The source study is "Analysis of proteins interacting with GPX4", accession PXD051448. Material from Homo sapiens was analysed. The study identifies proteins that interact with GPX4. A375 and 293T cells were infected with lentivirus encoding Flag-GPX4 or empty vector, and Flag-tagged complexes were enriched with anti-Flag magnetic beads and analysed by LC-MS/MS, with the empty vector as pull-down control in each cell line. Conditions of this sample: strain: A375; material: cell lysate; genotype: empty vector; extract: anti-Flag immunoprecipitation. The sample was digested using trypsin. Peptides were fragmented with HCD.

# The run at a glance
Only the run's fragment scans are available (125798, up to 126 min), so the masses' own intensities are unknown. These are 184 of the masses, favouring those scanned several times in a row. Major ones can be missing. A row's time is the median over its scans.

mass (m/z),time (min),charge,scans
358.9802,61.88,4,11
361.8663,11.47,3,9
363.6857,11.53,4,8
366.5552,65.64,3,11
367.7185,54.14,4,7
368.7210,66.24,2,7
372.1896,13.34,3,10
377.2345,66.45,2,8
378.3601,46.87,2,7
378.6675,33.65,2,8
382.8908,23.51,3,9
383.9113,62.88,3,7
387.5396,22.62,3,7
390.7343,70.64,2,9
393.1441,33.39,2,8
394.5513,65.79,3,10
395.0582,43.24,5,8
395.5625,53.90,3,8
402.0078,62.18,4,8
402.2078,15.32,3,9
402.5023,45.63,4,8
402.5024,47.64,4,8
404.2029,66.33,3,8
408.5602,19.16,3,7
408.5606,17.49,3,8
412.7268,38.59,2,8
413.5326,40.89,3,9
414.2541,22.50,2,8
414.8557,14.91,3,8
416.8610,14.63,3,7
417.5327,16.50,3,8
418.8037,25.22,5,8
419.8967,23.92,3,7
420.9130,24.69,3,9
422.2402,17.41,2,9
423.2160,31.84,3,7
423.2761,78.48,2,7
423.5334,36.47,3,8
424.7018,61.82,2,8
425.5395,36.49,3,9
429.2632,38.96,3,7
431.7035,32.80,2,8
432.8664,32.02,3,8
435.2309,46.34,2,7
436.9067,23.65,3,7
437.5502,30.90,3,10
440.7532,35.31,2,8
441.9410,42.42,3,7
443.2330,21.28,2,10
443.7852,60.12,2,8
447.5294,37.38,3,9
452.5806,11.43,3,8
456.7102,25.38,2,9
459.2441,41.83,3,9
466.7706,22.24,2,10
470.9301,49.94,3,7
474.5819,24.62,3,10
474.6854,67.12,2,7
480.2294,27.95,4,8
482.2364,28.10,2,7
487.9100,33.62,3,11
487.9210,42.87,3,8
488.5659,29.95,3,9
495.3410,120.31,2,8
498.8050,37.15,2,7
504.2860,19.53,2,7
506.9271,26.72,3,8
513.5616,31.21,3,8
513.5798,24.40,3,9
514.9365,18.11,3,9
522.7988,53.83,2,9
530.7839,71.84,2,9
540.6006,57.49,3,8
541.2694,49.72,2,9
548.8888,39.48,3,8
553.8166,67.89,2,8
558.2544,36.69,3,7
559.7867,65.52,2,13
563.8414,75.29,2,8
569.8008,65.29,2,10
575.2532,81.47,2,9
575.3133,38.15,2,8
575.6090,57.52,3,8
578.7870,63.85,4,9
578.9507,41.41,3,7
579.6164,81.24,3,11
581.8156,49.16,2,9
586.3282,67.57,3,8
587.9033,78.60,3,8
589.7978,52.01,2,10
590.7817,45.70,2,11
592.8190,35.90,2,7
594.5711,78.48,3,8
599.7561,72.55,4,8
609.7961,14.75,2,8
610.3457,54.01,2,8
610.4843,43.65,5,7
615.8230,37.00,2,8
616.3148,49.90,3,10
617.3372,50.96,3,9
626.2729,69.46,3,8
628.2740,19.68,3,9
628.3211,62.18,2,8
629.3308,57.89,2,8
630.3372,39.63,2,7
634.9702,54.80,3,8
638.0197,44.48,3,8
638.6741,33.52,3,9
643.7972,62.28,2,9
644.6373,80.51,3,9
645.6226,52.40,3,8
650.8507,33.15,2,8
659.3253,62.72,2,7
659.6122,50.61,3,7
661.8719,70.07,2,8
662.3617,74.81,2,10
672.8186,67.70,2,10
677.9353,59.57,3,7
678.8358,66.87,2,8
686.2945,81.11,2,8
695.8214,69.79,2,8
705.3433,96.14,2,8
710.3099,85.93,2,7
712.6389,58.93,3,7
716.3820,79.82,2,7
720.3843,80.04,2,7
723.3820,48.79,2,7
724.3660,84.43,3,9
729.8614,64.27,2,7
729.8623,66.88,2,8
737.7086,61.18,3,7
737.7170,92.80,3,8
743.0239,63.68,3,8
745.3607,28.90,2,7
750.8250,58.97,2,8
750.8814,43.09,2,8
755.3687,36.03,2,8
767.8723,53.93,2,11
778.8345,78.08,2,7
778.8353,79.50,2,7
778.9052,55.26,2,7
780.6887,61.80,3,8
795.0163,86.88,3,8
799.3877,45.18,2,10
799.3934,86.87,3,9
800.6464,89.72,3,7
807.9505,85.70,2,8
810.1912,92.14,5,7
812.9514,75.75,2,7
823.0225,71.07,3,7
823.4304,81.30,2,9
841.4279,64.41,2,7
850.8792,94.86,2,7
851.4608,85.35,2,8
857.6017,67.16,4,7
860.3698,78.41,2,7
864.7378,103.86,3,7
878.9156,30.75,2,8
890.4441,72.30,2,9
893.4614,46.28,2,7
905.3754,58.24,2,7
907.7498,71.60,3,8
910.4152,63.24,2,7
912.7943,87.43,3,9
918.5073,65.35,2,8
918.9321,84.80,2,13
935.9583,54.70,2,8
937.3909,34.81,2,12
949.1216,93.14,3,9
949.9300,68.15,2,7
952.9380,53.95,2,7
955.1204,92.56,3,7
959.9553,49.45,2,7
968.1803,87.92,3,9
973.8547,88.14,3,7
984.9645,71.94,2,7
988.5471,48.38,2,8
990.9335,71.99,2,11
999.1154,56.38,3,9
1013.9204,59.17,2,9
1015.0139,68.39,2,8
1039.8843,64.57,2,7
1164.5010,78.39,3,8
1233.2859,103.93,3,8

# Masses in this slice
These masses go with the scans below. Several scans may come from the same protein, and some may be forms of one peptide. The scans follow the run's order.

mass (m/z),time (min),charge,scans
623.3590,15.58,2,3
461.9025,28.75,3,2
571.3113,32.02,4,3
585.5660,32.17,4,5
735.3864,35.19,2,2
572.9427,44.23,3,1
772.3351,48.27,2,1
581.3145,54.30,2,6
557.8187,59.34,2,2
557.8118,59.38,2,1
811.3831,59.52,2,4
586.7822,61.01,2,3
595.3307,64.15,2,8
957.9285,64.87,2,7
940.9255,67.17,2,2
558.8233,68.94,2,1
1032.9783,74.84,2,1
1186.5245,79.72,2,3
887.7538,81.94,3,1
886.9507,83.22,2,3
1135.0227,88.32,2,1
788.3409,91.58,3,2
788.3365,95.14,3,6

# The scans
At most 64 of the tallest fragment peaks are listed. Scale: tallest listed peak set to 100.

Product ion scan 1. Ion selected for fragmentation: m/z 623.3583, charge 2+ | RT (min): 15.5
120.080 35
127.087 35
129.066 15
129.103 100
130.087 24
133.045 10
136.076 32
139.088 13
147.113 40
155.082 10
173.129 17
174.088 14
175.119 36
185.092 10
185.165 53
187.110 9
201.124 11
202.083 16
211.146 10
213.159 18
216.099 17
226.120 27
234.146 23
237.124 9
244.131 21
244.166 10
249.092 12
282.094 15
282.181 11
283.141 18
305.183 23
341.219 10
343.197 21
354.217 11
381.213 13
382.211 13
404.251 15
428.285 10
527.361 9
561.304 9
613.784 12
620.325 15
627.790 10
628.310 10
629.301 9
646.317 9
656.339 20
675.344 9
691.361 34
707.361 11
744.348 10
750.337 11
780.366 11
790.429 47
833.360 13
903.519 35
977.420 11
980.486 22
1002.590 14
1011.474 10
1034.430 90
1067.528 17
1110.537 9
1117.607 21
Ranking:
1. KDVLVATDVASK 99%
From: Probable ATP-dependent RNA helicase DDX41 (DDX41, Q9UJV9)
Fragment annotation: 129.103 y1-18, 790.429 y8, 147.113 y1, 903.519 y9, 691.361 y7, 226.120 b2-18, 130.087 y1-17, 234.146 y2, 305.183 y3, 244.131 b2, 343.197 b3, 1117.607 y11, 404.251 y4, 620.325 y6, 1002.590 y10

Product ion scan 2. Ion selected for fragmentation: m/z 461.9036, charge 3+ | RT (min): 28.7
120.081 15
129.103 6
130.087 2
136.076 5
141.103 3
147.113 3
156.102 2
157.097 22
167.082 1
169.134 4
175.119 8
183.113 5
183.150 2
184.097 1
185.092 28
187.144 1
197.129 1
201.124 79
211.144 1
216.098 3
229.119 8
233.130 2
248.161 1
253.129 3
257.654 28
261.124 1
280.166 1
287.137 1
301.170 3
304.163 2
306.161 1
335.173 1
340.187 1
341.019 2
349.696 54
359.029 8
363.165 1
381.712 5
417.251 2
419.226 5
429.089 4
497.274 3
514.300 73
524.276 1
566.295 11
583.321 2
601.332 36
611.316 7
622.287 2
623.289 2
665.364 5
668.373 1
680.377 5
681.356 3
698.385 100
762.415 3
Ranking: unknown

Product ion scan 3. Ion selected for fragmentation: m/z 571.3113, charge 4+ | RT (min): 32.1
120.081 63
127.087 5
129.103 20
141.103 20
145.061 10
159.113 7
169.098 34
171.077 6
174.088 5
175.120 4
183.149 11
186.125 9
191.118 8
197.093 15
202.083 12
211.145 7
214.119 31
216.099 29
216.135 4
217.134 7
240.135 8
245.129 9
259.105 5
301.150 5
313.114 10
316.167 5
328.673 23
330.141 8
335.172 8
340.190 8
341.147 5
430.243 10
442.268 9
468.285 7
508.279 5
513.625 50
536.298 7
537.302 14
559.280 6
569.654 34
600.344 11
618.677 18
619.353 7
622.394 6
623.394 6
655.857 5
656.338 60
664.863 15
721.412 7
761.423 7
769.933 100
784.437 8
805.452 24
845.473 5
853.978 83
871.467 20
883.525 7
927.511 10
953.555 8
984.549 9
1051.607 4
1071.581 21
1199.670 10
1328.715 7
Ranking:
1. VNSGAFPAPIEKSISKPEGTPR 99%
Fragment annotation: 769.933 y14(2+), 853.978 y16(2+), 120.081 imm(F), 656.338 y6, 513.625 y14(3+), 169.098 internal PA, 569.654 y16(3+), 214.119 b2, 216.099 internal SGA, 805.452 y15(2+), 328.673 y6(2+), 1071.581 y10, 141.103 internal PA-28, 871.467 y8, 618.677 y17(3+), 664.863 y12(2+), 197.093 b2-17, 537.302 y15(3+), 202.083 internal NS, 183.149 internal PI-28, 600.344 y11(2+), 145.061 internal SG, 430.243 y4, 927.511 y17(2+), 1199.670 y11, 186.125 a2, 984.549 y9, 245.129 internal FP, 340.190 internal PIE, 330.141 internal NSGA, 784.437 y7, 211.145 internal PI, 1328.715 y12, 721.412 y13(2+), 536.298 y10(2+), 217.134 internal FP-28, 468.285 internal PIEK, 761.423 y14-17(2+), 559.280 y5, 316.167 internal AFP, 174.088 internal NS-28, 301.150 b3, 259.105 internal NSG, 341.147 b4-17, 845.473 y16-17(2+), 508.279 internal PAPIE, 655.857 y12-18(2+), 216.135 internal KS, 175.120 y1

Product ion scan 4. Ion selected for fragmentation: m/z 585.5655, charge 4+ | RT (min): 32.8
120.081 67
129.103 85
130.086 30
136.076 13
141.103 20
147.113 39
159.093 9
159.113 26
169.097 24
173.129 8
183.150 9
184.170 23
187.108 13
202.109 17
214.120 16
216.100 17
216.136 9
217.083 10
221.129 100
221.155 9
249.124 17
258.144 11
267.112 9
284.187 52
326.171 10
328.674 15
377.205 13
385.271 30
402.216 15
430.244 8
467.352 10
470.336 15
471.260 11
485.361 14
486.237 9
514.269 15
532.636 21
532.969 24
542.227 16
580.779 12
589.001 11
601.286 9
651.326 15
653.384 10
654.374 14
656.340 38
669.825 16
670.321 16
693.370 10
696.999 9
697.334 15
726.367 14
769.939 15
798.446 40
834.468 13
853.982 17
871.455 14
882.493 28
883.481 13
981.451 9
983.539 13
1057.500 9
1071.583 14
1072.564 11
Ranking:
1. VNSGAFPAPIEK(+57.02)SISKPEGTPR 20%
2. VNSGAFPAPIE(+57.02)KSISKPEGTPR 15%
3. another sequence or form 65%
Fragment annotation under the best match: 120.081 imm(F), 798.446 y14(2+), 656.340 y6, 882.493 y16(2+), 532.969 y14(3+) M+1, 532.636 y14(3+), 216.100 internal SGA, 214.120 b2, 328.674 y6(2+), 726.367 b8-18, 1071.583 y10, 693.370 y12(2+), 430.244 y4

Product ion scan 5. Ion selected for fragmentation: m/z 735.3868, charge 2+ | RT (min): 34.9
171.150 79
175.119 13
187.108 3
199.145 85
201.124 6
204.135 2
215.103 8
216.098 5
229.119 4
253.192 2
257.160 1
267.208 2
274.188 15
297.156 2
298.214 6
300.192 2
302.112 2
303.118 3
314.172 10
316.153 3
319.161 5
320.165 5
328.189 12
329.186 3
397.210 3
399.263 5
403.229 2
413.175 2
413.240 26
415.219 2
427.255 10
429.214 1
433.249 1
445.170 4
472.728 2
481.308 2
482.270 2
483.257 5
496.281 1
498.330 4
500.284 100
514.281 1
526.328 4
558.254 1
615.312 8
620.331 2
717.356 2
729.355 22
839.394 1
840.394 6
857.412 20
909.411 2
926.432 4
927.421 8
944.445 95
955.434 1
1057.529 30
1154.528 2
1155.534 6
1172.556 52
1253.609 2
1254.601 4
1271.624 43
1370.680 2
Ranking:
1. VVVDISQNDPEVR 99%
Fragment annotation: 500.284 y4, 944.445 y8, 199.145 b2, 171.150 a2, 1172.556 y10, 1271.624 y11, 1057.529 y9, 413.240 b4, 729.355 y6, 857.412 y7, 274.188 y2, 175.119 y1, 328.189 internal VDI, 314.172 internal VVD, 427.255 internal VVDI, 215.103 internal VD, 615.312 y5, 927.421 y8-17, 298.214 b3, 201.124 internal IS, 840.394 y7-17, 1155.534 y10-17, 483.257 y4-17, 216.098 internal SQ, 926.432 y8-18, 229.119 internal DI, 1254.601 y11-17, 445.170 internal SQND, 526.328 b5, 498.330 a5, 187.108 internal VD-28, 316.153 internal DIS, 472.728 y8(2+), 415.219 internal VDIS, 1253.609 y11-18, 482.270 y4-18, 403.229 y3, 429.214 y7(2+), 257.160 y2-17

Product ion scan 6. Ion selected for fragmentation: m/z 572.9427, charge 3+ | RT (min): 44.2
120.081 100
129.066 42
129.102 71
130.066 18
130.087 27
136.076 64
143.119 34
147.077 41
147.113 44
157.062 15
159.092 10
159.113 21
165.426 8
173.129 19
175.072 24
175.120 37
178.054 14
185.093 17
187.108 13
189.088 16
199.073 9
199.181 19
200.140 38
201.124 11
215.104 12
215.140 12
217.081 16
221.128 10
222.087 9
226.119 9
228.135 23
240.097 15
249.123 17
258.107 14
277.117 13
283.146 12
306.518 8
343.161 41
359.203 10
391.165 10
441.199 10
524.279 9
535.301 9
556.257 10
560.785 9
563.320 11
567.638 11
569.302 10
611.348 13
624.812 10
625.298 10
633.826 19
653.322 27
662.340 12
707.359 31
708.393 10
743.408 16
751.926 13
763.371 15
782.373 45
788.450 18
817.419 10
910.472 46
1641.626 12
Ranking:
1. SSEFENIKEEYSVR 99%
From: Protein disulfide-isomerase A5 (PDIA5, Q14554)
Fragment annotation: 120.081 imm(F), 136.076 imm(Y), 910.472 y7, 782.373 y6, 147.077 a2, 175.120 y1, 707.359 y11(2+), 653.322 y5, 175.072 b2, 633.826 y10(2+), 763.371 y12-17(2+), 157.062 b2-18, 569.302 y9(2+), 624.812 y10-18(2+), 391.165 internal FEN, 524.279 y4, 560.785 y9-17(2+)

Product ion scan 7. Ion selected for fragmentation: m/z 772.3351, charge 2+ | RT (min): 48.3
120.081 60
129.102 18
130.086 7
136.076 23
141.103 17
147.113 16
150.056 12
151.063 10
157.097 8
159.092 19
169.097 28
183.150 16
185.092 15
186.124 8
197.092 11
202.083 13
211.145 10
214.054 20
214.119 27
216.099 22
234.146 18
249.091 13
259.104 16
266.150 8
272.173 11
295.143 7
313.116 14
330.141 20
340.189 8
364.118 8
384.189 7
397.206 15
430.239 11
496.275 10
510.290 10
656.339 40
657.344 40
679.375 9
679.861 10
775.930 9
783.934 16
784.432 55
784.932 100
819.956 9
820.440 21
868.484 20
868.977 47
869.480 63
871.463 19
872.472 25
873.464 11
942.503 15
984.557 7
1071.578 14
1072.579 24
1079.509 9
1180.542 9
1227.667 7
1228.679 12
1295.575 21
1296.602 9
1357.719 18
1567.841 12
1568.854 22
Ranking:
1. TM(+15.99)DTDGSYFLYSK 99%
Fragment annotation: 120.081 imm(F), 136.076 imm(Y), 820.440 y6, 1295.575 y11, 234.146 y2, 129.102 y1-18, 147.113 y1, 397.206 y3, 185.092 b2-64, 249.091 b2, 510.290 y4, 1180.542 y10, 1079.509 y9, 364.118 b3, 130.086 y1-17

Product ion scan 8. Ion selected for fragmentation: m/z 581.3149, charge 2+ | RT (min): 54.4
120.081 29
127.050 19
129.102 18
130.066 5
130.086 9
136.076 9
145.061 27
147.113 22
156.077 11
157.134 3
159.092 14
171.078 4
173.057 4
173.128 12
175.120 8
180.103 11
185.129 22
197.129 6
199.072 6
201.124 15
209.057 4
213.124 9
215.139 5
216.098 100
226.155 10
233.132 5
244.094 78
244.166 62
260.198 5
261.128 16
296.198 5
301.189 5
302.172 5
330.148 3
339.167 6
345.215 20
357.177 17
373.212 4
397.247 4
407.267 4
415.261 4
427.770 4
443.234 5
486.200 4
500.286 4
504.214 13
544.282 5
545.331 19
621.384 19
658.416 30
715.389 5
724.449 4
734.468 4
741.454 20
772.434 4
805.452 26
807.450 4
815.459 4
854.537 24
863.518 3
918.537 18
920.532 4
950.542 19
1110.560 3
Ranking:
1. (+57.02)-DALM(+15.99)ISLTPK 70%
2. D(+57.02)ALM(+15.99)ISLTPK 20%
Fragment annotation under the best match: 216.098 a2, 244.094 b2, 244.166 y2, 658.416 y6, 145.061 a1, 805.452 y7, 854.537 y8-64, 147.113 y1, 185.129 internal AL, 345.215 y3, 741.454 y7-64, 545.331 y5, 918.537 y8, 129.102 y1-18, 357.177 b3, 261.128 internal LM(+15.99), 201.124 internal IS, 504.214 b4, 173.128 internal IS-28, 226.155 y2-18, 130.086 y1-17, 197.129 internal LT-18, 339.167 b3-18, 233.132 internal LM(+15.99)-28, 302.172 internal SLT, 215.139 internal LT, 486.200 b4-18, 173.057 b1, 157.134 internal AL-28

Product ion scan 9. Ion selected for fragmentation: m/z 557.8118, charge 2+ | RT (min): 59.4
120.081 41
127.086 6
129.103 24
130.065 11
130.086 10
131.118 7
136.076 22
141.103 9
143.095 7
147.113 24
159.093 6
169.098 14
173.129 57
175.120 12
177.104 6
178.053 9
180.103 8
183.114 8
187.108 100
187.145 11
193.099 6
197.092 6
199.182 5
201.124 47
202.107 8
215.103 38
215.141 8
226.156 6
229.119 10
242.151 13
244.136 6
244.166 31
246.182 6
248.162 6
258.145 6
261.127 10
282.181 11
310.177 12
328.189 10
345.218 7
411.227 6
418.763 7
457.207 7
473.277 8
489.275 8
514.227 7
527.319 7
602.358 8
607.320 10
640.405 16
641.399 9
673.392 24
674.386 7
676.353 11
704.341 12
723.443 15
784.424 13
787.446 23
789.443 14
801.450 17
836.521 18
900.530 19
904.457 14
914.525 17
Ranking:
1. DVLM(+15.99)IS(-18.01)LTPK 80%
2. DVLM(+15.99)ISLT(-18.01)PK 5%
Fragment annotation under the best match: 187.108 a2, 215.103 b2, 244.166 y2, 147.113 y1, 129.103 y1-18, 787.446 y7, 900.530 y8, 836.521 y8-64, 640.405 y6, 723.443 y7-64, 310.177 b3-18, 130.086 y1-17, 328.189 b3, 345.218 y3, 527.319 y5, 457.207 b4-18, 226.156 y2-18, 411.227 b4-64, 197.092 b2-18

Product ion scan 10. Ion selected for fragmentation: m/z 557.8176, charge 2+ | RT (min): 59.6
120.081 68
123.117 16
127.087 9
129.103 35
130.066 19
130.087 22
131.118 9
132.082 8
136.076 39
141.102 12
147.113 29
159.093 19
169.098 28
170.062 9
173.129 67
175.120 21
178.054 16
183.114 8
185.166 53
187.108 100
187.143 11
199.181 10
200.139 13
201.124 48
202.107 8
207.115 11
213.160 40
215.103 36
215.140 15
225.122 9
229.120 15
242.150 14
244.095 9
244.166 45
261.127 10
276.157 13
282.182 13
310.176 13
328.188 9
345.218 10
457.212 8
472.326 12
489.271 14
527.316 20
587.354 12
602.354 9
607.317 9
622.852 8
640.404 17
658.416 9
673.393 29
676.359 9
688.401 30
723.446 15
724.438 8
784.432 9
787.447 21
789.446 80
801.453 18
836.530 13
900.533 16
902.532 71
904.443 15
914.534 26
Ranking:
1. DVLM(+15.99)IS(-18.01)LTPK 80%
2. DVLM(+15.99)ISLT(-18.01)PK 5%
Fragment annotation under the best match: 187.108 a2, 244.166 y2, 215.103 b2, 129.103 y1-18, 147.113 y1, 130.087 y1-17, 787.447 y7, 527.316 y5, 640.404 y6, 900.533 y8, 723.446 y7-64, 836.530 y8-64, 310.176 b3-18, 345.218 y3, 328.188 b3, 457.212 b4-18

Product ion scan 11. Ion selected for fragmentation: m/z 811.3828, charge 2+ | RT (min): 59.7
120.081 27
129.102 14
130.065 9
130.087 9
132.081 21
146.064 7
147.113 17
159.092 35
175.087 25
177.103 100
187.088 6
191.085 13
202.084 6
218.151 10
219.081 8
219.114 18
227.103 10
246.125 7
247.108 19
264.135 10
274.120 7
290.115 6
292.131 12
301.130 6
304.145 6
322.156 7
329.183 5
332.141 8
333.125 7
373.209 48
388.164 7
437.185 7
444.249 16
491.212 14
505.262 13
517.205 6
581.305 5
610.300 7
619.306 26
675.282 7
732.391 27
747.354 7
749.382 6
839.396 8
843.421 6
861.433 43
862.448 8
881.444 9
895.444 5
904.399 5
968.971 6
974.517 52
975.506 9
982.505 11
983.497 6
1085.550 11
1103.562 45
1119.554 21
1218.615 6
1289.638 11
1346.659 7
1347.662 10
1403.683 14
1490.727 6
Ranking:
1. MSGGWELELNGTEAK 99%
From: Complement component 1 Q subcomponent-binding protein, mitochondrial (C1QBP, Q07021)
Fragment annotation: 974.517 y9, 1103.562 y10, 861.433 y8, 159.092 imm(W), 732.391 y7, 619.306 y6, 147.113 y1, 129.102 y1-18, 1403.683 y13, 191.085 a2, 505.262 y5, 1085.550 y10-18, 1289.638 y11, 218.151 y2, 1347.662 y12 M+1, 130.087 y1-17, 219.081 b2, 333.125 b4, 1346.659 y12, 388.164 internal SGGW, 843.421 y8-18, 202.084 internal SGG, 301.130 internal GGW, 1490.727 y14, 329.183 y3-18

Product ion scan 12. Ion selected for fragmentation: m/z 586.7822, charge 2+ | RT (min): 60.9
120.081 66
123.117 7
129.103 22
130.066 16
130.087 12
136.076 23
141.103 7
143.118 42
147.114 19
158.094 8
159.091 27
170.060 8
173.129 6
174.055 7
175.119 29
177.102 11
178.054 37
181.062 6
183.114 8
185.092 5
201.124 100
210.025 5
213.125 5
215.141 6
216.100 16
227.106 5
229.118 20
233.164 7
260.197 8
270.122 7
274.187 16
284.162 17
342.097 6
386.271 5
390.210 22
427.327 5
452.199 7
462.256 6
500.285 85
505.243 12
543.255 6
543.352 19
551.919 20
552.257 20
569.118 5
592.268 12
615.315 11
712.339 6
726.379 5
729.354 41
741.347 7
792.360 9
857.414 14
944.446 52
Compared with scan 5, the neutral mass is about 297.21 Da lighter. The peaks in common include scan 5's y1, y2, y4, y5, y6, y7 and y8. Moved by the same mass: scan 5's b5 to 229.118 (b2 here).
Ranking:
1. DISQNDPEVR 99%
Fragment annotation: 201.124 a2, 500.285 y4, 944.446 y8, 729.354 y6, 175.119 y1, 229.118 b2, 274.187 y2, 216.100 internal SQ, 857.414 y7, 615.315 y5, 158.094 y1-17

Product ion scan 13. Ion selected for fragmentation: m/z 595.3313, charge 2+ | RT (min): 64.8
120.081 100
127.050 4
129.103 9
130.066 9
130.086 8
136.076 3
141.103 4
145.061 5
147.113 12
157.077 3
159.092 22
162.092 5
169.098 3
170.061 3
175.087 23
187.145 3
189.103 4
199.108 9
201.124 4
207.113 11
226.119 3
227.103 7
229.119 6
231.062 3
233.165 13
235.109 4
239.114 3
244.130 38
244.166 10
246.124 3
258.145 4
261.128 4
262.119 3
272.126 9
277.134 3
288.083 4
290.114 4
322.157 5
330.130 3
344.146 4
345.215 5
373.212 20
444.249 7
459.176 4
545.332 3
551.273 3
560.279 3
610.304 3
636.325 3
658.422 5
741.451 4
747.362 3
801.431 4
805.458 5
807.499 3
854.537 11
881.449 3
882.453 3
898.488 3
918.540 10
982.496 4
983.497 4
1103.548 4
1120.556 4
Ranking:
1. (+57.02)-DVLM(+15.99)ISLTPK 65%
2. D(+57.02)VLM(+15.99)ISLTPK 5%
3. another sequence or form 30%
Fragment annotation under the best match: 244.130 a2, 147.113 y1, 854.537 y8-64, 244.166 y2, 918.540 y8, 129.103 y1-18, 272.126 b2, 130.086 y1-17, 805.458 y7, 658.422 y6, 345.215 y3, 145.061 a1, 741.451 y7-64, 545.332 y5

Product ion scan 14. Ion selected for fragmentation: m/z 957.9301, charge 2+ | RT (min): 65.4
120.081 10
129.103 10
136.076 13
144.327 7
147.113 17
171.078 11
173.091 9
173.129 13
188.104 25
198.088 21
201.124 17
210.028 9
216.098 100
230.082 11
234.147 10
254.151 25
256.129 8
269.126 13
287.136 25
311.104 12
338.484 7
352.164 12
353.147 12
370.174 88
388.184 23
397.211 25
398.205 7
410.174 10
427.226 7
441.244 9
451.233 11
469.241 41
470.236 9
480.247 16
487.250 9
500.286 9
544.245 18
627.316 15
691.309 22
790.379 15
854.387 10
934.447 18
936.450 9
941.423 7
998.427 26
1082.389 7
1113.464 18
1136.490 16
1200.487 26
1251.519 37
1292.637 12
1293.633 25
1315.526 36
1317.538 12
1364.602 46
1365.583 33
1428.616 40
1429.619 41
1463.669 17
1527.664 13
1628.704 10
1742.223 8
Ranking:
1. NTATVLDSDGSYFM(+15.99)YSK 99%
Fragment annotation: 216.098 b2, 370.174 b4-18, 1364.602 y12-64, 1429.619 y12 M+1, 469.241 b5-18, 1428.616 y12, 1251.519 y11-64, 1315.526 y11, 998.427 y8, 1200.487 y10, 188.104 a2, 397.211 y3, 287.136 b3, 388.184 b4, 691.309 y5, 198.088 b2-18, 544.245 y4, 1113.464 y9, 1463.669 y13-64, 147.113 y1, 201.124 internal TV, 1136.490 y10-64, 480.247 y4-64, 627.316 y5-64, 790.379 y6-64, 1527.664 y13, 173.129 internal TV-28, 136.076 imm(Y), 269.126 b3-18, 311.104 internal M(+15.99)Y, 854.387 y6, 1628.704 y14, 120.081 imm(F), 129.103 y1-18, 234.147 y2, 173.091 internal TA, 487.250 b5, 941.423 y7

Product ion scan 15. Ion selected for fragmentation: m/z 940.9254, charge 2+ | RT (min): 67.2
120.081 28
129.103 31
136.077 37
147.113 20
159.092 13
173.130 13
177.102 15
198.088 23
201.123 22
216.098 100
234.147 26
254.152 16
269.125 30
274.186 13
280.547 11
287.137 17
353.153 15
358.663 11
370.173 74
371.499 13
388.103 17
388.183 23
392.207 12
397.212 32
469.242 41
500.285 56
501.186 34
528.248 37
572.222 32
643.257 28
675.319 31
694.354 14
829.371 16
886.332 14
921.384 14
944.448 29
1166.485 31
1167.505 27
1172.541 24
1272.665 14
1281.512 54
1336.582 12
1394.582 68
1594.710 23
Ranking:
1. NTATVLDSDGS(-18.01)YFMYSK 35%
2. NTATVLDS(-18.01)DGSYFMYSK 35%
3. NTATVLDSD(-18.01)GSYFMYSK 20%
4. another sequence or form 10%
Fragment annotation under the best match: 216.098 b2, 370.173 b4-18, 1394.582 y12, 1281.512 y11, 469.242 b5-18, 136.077 imm(Y), 528.248 y4, 397.212 y3, 1166.485 y10, 675.319 y5, 129.103 y1-18, 269.125 b3-18, 120.081 imm(F), 234.147 y2, 198.088 b2-18, 1594.710 y14, 388.183 b4, 201.123 internal TV, 147.113 y1, 287.137 b3, 173.130 internal TV-28, 1336.582 b13-17

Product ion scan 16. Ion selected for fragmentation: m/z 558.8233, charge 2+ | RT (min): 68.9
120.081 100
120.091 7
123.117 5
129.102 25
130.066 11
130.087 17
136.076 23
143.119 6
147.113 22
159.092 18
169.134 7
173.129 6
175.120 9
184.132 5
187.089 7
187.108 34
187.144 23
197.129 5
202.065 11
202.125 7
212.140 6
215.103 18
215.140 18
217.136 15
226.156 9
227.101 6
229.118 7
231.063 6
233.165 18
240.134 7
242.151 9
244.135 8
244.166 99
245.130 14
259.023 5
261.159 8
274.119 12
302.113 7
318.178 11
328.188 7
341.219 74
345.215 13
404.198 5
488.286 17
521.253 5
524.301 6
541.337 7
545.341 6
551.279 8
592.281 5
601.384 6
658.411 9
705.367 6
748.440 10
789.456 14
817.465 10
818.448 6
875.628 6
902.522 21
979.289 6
Ranking:
1. DVLMISLTPK 99%
Fragment annotation: 244.166 y2, 187.108 a2, 129.102 y1-18, 147.113 y1, 215.103 b2, 130.087 y1-17, 789.456 y7, 345.215 y3, 658.411 y6, 226.156 y2-18, 328.188 b3

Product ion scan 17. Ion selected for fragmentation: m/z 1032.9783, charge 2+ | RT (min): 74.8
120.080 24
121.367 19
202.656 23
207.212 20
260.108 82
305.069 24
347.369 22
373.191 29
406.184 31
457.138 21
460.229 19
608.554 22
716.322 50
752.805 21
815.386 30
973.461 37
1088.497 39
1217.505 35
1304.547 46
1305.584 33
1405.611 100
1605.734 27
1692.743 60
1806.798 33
Ranking:
1. MQLSSLTSEDSAVYFC(+57.02)AR 99%
Fragment annotation: 1405.611 y12, 260.108 b2, 1692.743 y15, 716.322 y5, 1304.547 y11, 1088.497 y9, 973.461 y8, 1217.505 y10, 406.184 y3, 815.386 y6, 373.191 b3, 1605.734 y14, 120.080 imm(F), 460.229 b4

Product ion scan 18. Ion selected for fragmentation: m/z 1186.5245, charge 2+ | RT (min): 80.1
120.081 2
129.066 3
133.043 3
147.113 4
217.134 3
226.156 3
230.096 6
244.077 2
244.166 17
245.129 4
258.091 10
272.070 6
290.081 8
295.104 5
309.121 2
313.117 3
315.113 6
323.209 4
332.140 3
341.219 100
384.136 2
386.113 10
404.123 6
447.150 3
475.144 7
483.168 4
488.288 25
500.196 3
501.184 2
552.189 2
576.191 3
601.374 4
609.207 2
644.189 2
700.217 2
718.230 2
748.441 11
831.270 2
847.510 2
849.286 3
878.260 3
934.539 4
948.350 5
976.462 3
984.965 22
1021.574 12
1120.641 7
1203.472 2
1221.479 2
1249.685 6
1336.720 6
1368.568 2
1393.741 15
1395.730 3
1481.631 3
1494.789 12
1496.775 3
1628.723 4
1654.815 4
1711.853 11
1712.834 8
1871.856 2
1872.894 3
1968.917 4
Ranking:
1. EC(+57.02)NPC(+57.02)GC(+57.02)TGSEVSSVFIFPPK 99%
Fragment annotation: 341.219 y3, 488.288 y4, 984.965 y18(2+), 244.166 y2, 1393.741 y13, 1021.574 y9, 1494.789 y14, 1711.853 y16, 748.441 y6, 258.091 internal PC(+57.02), 386.113 b3-18, 290.081 b2, 1120.641 y10, 475.144 internal PC(+57.02)GC(+57.02), 315.113 internal PC(+57.02)G, 272.070 b2-18, 404.123 b3, 1249.685 y11, 230.096 internal PC(+57.02)-28, 1336.720 y12, 1654.815 y15, 1968.917 y18, 323.209 y3-18, 245.129 internal FP, 934.539 y8, 147.113 y1, 601.374 y5, 483.168 b4-18, 133.043 imm(C(cam)), 878.260 b7, 226.156 y2-18, 576.191 internal PC(+57.02)GC(+57.02)T, 217.134 internal FP-28, 120.081 imm(F), 700.217 b6-18, 1871.856 y17, 718.230 b6, 847.510 y7

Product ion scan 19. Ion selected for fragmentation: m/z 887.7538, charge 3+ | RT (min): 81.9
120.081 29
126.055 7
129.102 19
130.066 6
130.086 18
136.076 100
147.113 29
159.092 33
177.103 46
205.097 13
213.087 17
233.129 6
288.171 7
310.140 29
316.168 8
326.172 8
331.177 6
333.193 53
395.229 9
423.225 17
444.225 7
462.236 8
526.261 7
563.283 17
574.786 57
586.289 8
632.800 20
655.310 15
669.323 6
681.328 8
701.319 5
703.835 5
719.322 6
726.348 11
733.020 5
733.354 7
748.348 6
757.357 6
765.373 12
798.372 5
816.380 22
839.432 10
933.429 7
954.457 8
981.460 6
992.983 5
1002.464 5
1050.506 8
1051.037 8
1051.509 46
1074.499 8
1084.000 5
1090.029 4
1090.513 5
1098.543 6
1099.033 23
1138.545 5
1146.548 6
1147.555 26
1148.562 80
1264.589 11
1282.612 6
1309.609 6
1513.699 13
Ranking:
1. EAESDIFSIREVSFQSTGESEWK 30%
2. another sequence or form 70%
From: Complement component 1 Q subcomponent-binding protein, mitochondrial (C1QBP, Q07021), if the peptide is right
Fragment annotation: 1148.562 b10, 574.786 b10(2+), 333.193 y2, 159.092 imm(W), 120.081 imm(F), 147.113 y1, 129.102 y1-18, 130.086 y1-17, 1513.699 y13, 462.236 y3, 316.168 y2-17, 444.225 y3-18, 748.348 y13-18(2+)

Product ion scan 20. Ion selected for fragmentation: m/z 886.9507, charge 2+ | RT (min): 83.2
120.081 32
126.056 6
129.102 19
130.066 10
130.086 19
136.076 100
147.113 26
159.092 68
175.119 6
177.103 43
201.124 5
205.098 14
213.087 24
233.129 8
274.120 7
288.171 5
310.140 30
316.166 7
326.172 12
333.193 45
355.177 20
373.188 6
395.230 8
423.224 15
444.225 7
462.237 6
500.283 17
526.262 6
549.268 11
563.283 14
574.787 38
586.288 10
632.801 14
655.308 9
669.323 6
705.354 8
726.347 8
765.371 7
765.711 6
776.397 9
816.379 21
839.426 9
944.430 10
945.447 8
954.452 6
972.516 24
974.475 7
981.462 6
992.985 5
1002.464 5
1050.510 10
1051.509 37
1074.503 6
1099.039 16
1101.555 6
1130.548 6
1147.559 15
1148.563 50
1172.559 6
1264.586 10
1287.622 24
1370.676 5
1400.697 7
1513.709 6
Ranking:
1. VSWLGEEPVAGVWSEK 98%
From: Glutamate-rich WD repeat-containing protein 1 (GRWD1, Q9BQ67)
Fragment annotation: 159.092 imm(W), 147.113 y1, 972.516 y9, 1287.622 y12, 355.177 b3-18, 129.102 y1-18, 130.086 y1-17, 326.172 internal EPV, 549.268 y4, 776.397 y7, 705.354 y6, 1400.697 y13, 444.225 internal SWLG, 1101.555 y10, 373.188 b3

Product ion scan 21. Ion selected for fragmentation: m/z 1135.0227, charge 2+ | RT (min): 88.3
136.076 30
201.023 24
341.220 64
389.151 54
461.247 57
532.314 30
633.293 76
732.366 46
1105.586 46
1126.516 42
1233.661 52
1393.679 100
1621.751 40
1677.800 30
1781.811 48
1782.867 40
Ranking:
1. QMEVC(+57.02)EVC(+57.02)GAFLIVGDAQSR 90%
From: Luc7-like protein 3 (LUC7L3, O95232)
Fragment annotation: 1393.679 y13, 633.293 y6, 461.247 y4, 389.151 b3, 1233.661 y12, 1781.811 y16, 732.366 y7, 1105.586 y10, 1126.516 precursor-17(2+)

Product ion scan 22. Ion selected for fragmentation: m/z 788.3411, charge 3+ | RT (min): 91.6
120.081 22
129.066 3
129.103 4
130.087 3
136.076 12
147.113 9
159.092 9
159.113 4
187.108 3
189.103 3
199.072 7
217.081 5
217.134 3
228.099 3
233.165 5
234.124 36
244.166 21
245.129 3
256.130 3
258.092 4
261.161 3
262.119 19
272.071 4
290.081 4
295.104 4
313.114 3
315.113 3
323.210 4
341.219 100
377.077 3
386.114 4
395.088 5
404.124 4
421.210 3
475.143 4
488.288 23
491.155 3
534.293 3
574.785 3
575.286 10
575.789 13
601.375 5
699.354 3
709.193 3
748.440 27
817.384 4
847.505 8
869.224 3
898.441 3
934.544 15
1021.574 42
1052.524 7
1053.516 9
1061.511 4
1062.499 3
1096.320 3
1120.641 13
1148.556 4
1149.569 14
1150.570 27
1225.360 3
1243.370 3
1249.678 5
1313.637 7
Compared with scan 18, the neutral mass is about 9.03 Da lighter. Shared peaks include scan 18's y4, y5, y6, y7, y8, y9, y10 and y11. Moved by the same mass: that scan's b3 to 395.088, b6 to 709.193, b7 to 869.224.
Ranking:
1. EC(+47.98)NPC(+57.02)GC(+57.02)TGSEVSSVFIFPPK 85%
2. another sequence or form 15%
Fragment annotation: 341.219 y3, 1021.574 y9, 748.440 y6, 488.288 y4, 120.081 imm(F), 244.166 y2, 934.544 y8, 1120.641 y10, 147.113 y1, 847.505 y7, 199.072 internal SE-18, 395.088 b3, 601.375 y5, 1249.678 y11, 233.165 internal FI-28, 217.081 internal SE, 475.143 internal PC(+57.02)GC(+57.02), 129.103 y1-18, 323.210 y3-18, 258.092 internal PC(+57.02), 159.113 internal VS-28, 869.224 b7, 421.210 internal SSVF, 217.134 internal FP-28, 245.129 internal FP, 377.077 b3-18, 1243.370 b11, 1096.320 b10-18, 130.087 y1-17, 315.113 internal PC(+57.02)G, 709.193 b6, 187.108 internal VS, 1225.360 b11-18, 261.161 internal FI

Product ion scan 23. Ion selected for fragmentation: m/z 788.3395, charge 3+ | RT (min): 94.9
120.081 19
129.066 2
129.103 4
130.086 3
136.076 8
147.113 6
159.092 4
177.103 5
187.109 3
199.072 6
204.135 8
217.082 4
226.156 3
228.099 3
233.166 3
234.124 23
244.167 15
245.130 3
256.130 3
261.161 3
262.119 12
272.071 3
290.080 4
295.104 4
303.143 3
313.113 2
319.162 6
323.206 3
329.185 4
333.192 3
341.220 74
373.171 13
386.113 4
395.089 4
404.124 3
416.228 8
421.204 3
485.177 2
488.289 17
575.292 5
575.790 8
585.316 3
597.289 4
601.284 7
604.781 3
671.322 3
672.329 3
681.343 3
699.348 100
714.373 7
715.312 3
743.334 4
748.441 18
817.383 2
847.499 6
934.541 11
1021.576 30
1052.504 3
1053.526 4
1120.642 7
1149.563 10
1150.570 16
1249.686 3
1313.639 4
Same precursor as scan 22, but 3 min later. A modification may sit on another residue here, which would move the fragments between the two sites. The peaks in common include that scan's y2, y3, y4, y6, y8, y9, y10 and y11.
Ranking:
1. EC(+57.02)NPC(+47.98)GC(+57.02)TGSEVSSVFIFPPK 80%
2. another sequence or form 20%
Fragment annotation: 341.220 y3, 1021.576 y9, 120.081 imm(F), 748.441 y6, 488.289 y4, 244.167 y2, 373.171 internal GSEV, 934.541 y8, 1120.642 y10, 147.113 y1, 290.080 b2, 129.103 y1-18, 386.113 b3-18, 404.124 b3, 1249.686 y11, 272.071 b2-18, 323.206 y3-18, 130.086 y1-17, 226.156 y2-18

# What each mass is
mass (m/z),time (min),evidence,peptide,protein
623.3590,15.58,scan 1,KDVLVATDVASK,DDX41
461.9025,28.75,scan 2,not assigned,-
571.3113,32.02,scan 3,VNSGAFPAPIEKSISKPEGTPR,-
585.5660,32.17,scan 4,VNSGAFPAPIEK(+57.02)SISKPEGTPR (only a guess),-
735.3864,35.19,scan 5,VVVDISQNDPEVR,-
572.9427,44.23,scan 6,SSEFENIKEEYSVR,PDIA5
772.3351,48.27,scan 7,TM(+15.99)DTDGSYFLYSK,-
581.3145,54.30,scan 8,(+57.02)-DALM(+15.99)ISLTPK (site uncertain),-
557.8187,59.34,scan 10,DVLM(+15.99)IS(-18.01)LTPK (site uncertain),-
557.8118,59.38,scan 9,DVLM(+15.99)IS(-18.01)LTPK (site uncertain),-
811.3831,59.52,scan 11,MSGGWELELNGTEAK,C1QBP
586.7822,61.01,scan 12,DISQNDPEVR,-
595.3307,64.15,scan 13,(+57.02)-DVLM(+15.99)ISLTPK (uncertain),-
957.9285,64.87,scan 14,NTATVLDSDGSYFM(+15.99)YSK,-
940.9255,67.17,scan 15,NTATVLDSDGS(-18.01)YFMYSK (site uncertain),-
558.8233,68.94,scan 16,DVLMISLTPK,-
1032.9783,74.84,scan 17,MQLSSLTSEDSAVYFC(+57.02)AR,-
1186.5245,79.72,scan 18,EC(+57.02)NPC(+57.02)GC(+57.02)TGSEVSSVFIFPPK,-
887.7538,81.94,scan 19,EAESDIFSIREVSFQSTGESEWK (only a guess),"C1QBP, if the peptide is right"
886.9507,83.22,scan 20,VSWLGEEPVAGVWSEK,GRWD1
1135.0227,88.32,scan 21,QMEVC(+57.02)EVC(+57.02)GAFLIVGDAQSR,LUC7L3
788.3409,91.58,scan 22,EC(+47.98)NPC(+57.02)GC(+57.02)TGSEVSSVFIFPPK,-
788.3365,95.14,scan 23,EC(+57.02)NPC(+47.98)GC(+57.02)TGSEVSSVFIFPPK (uncertain),-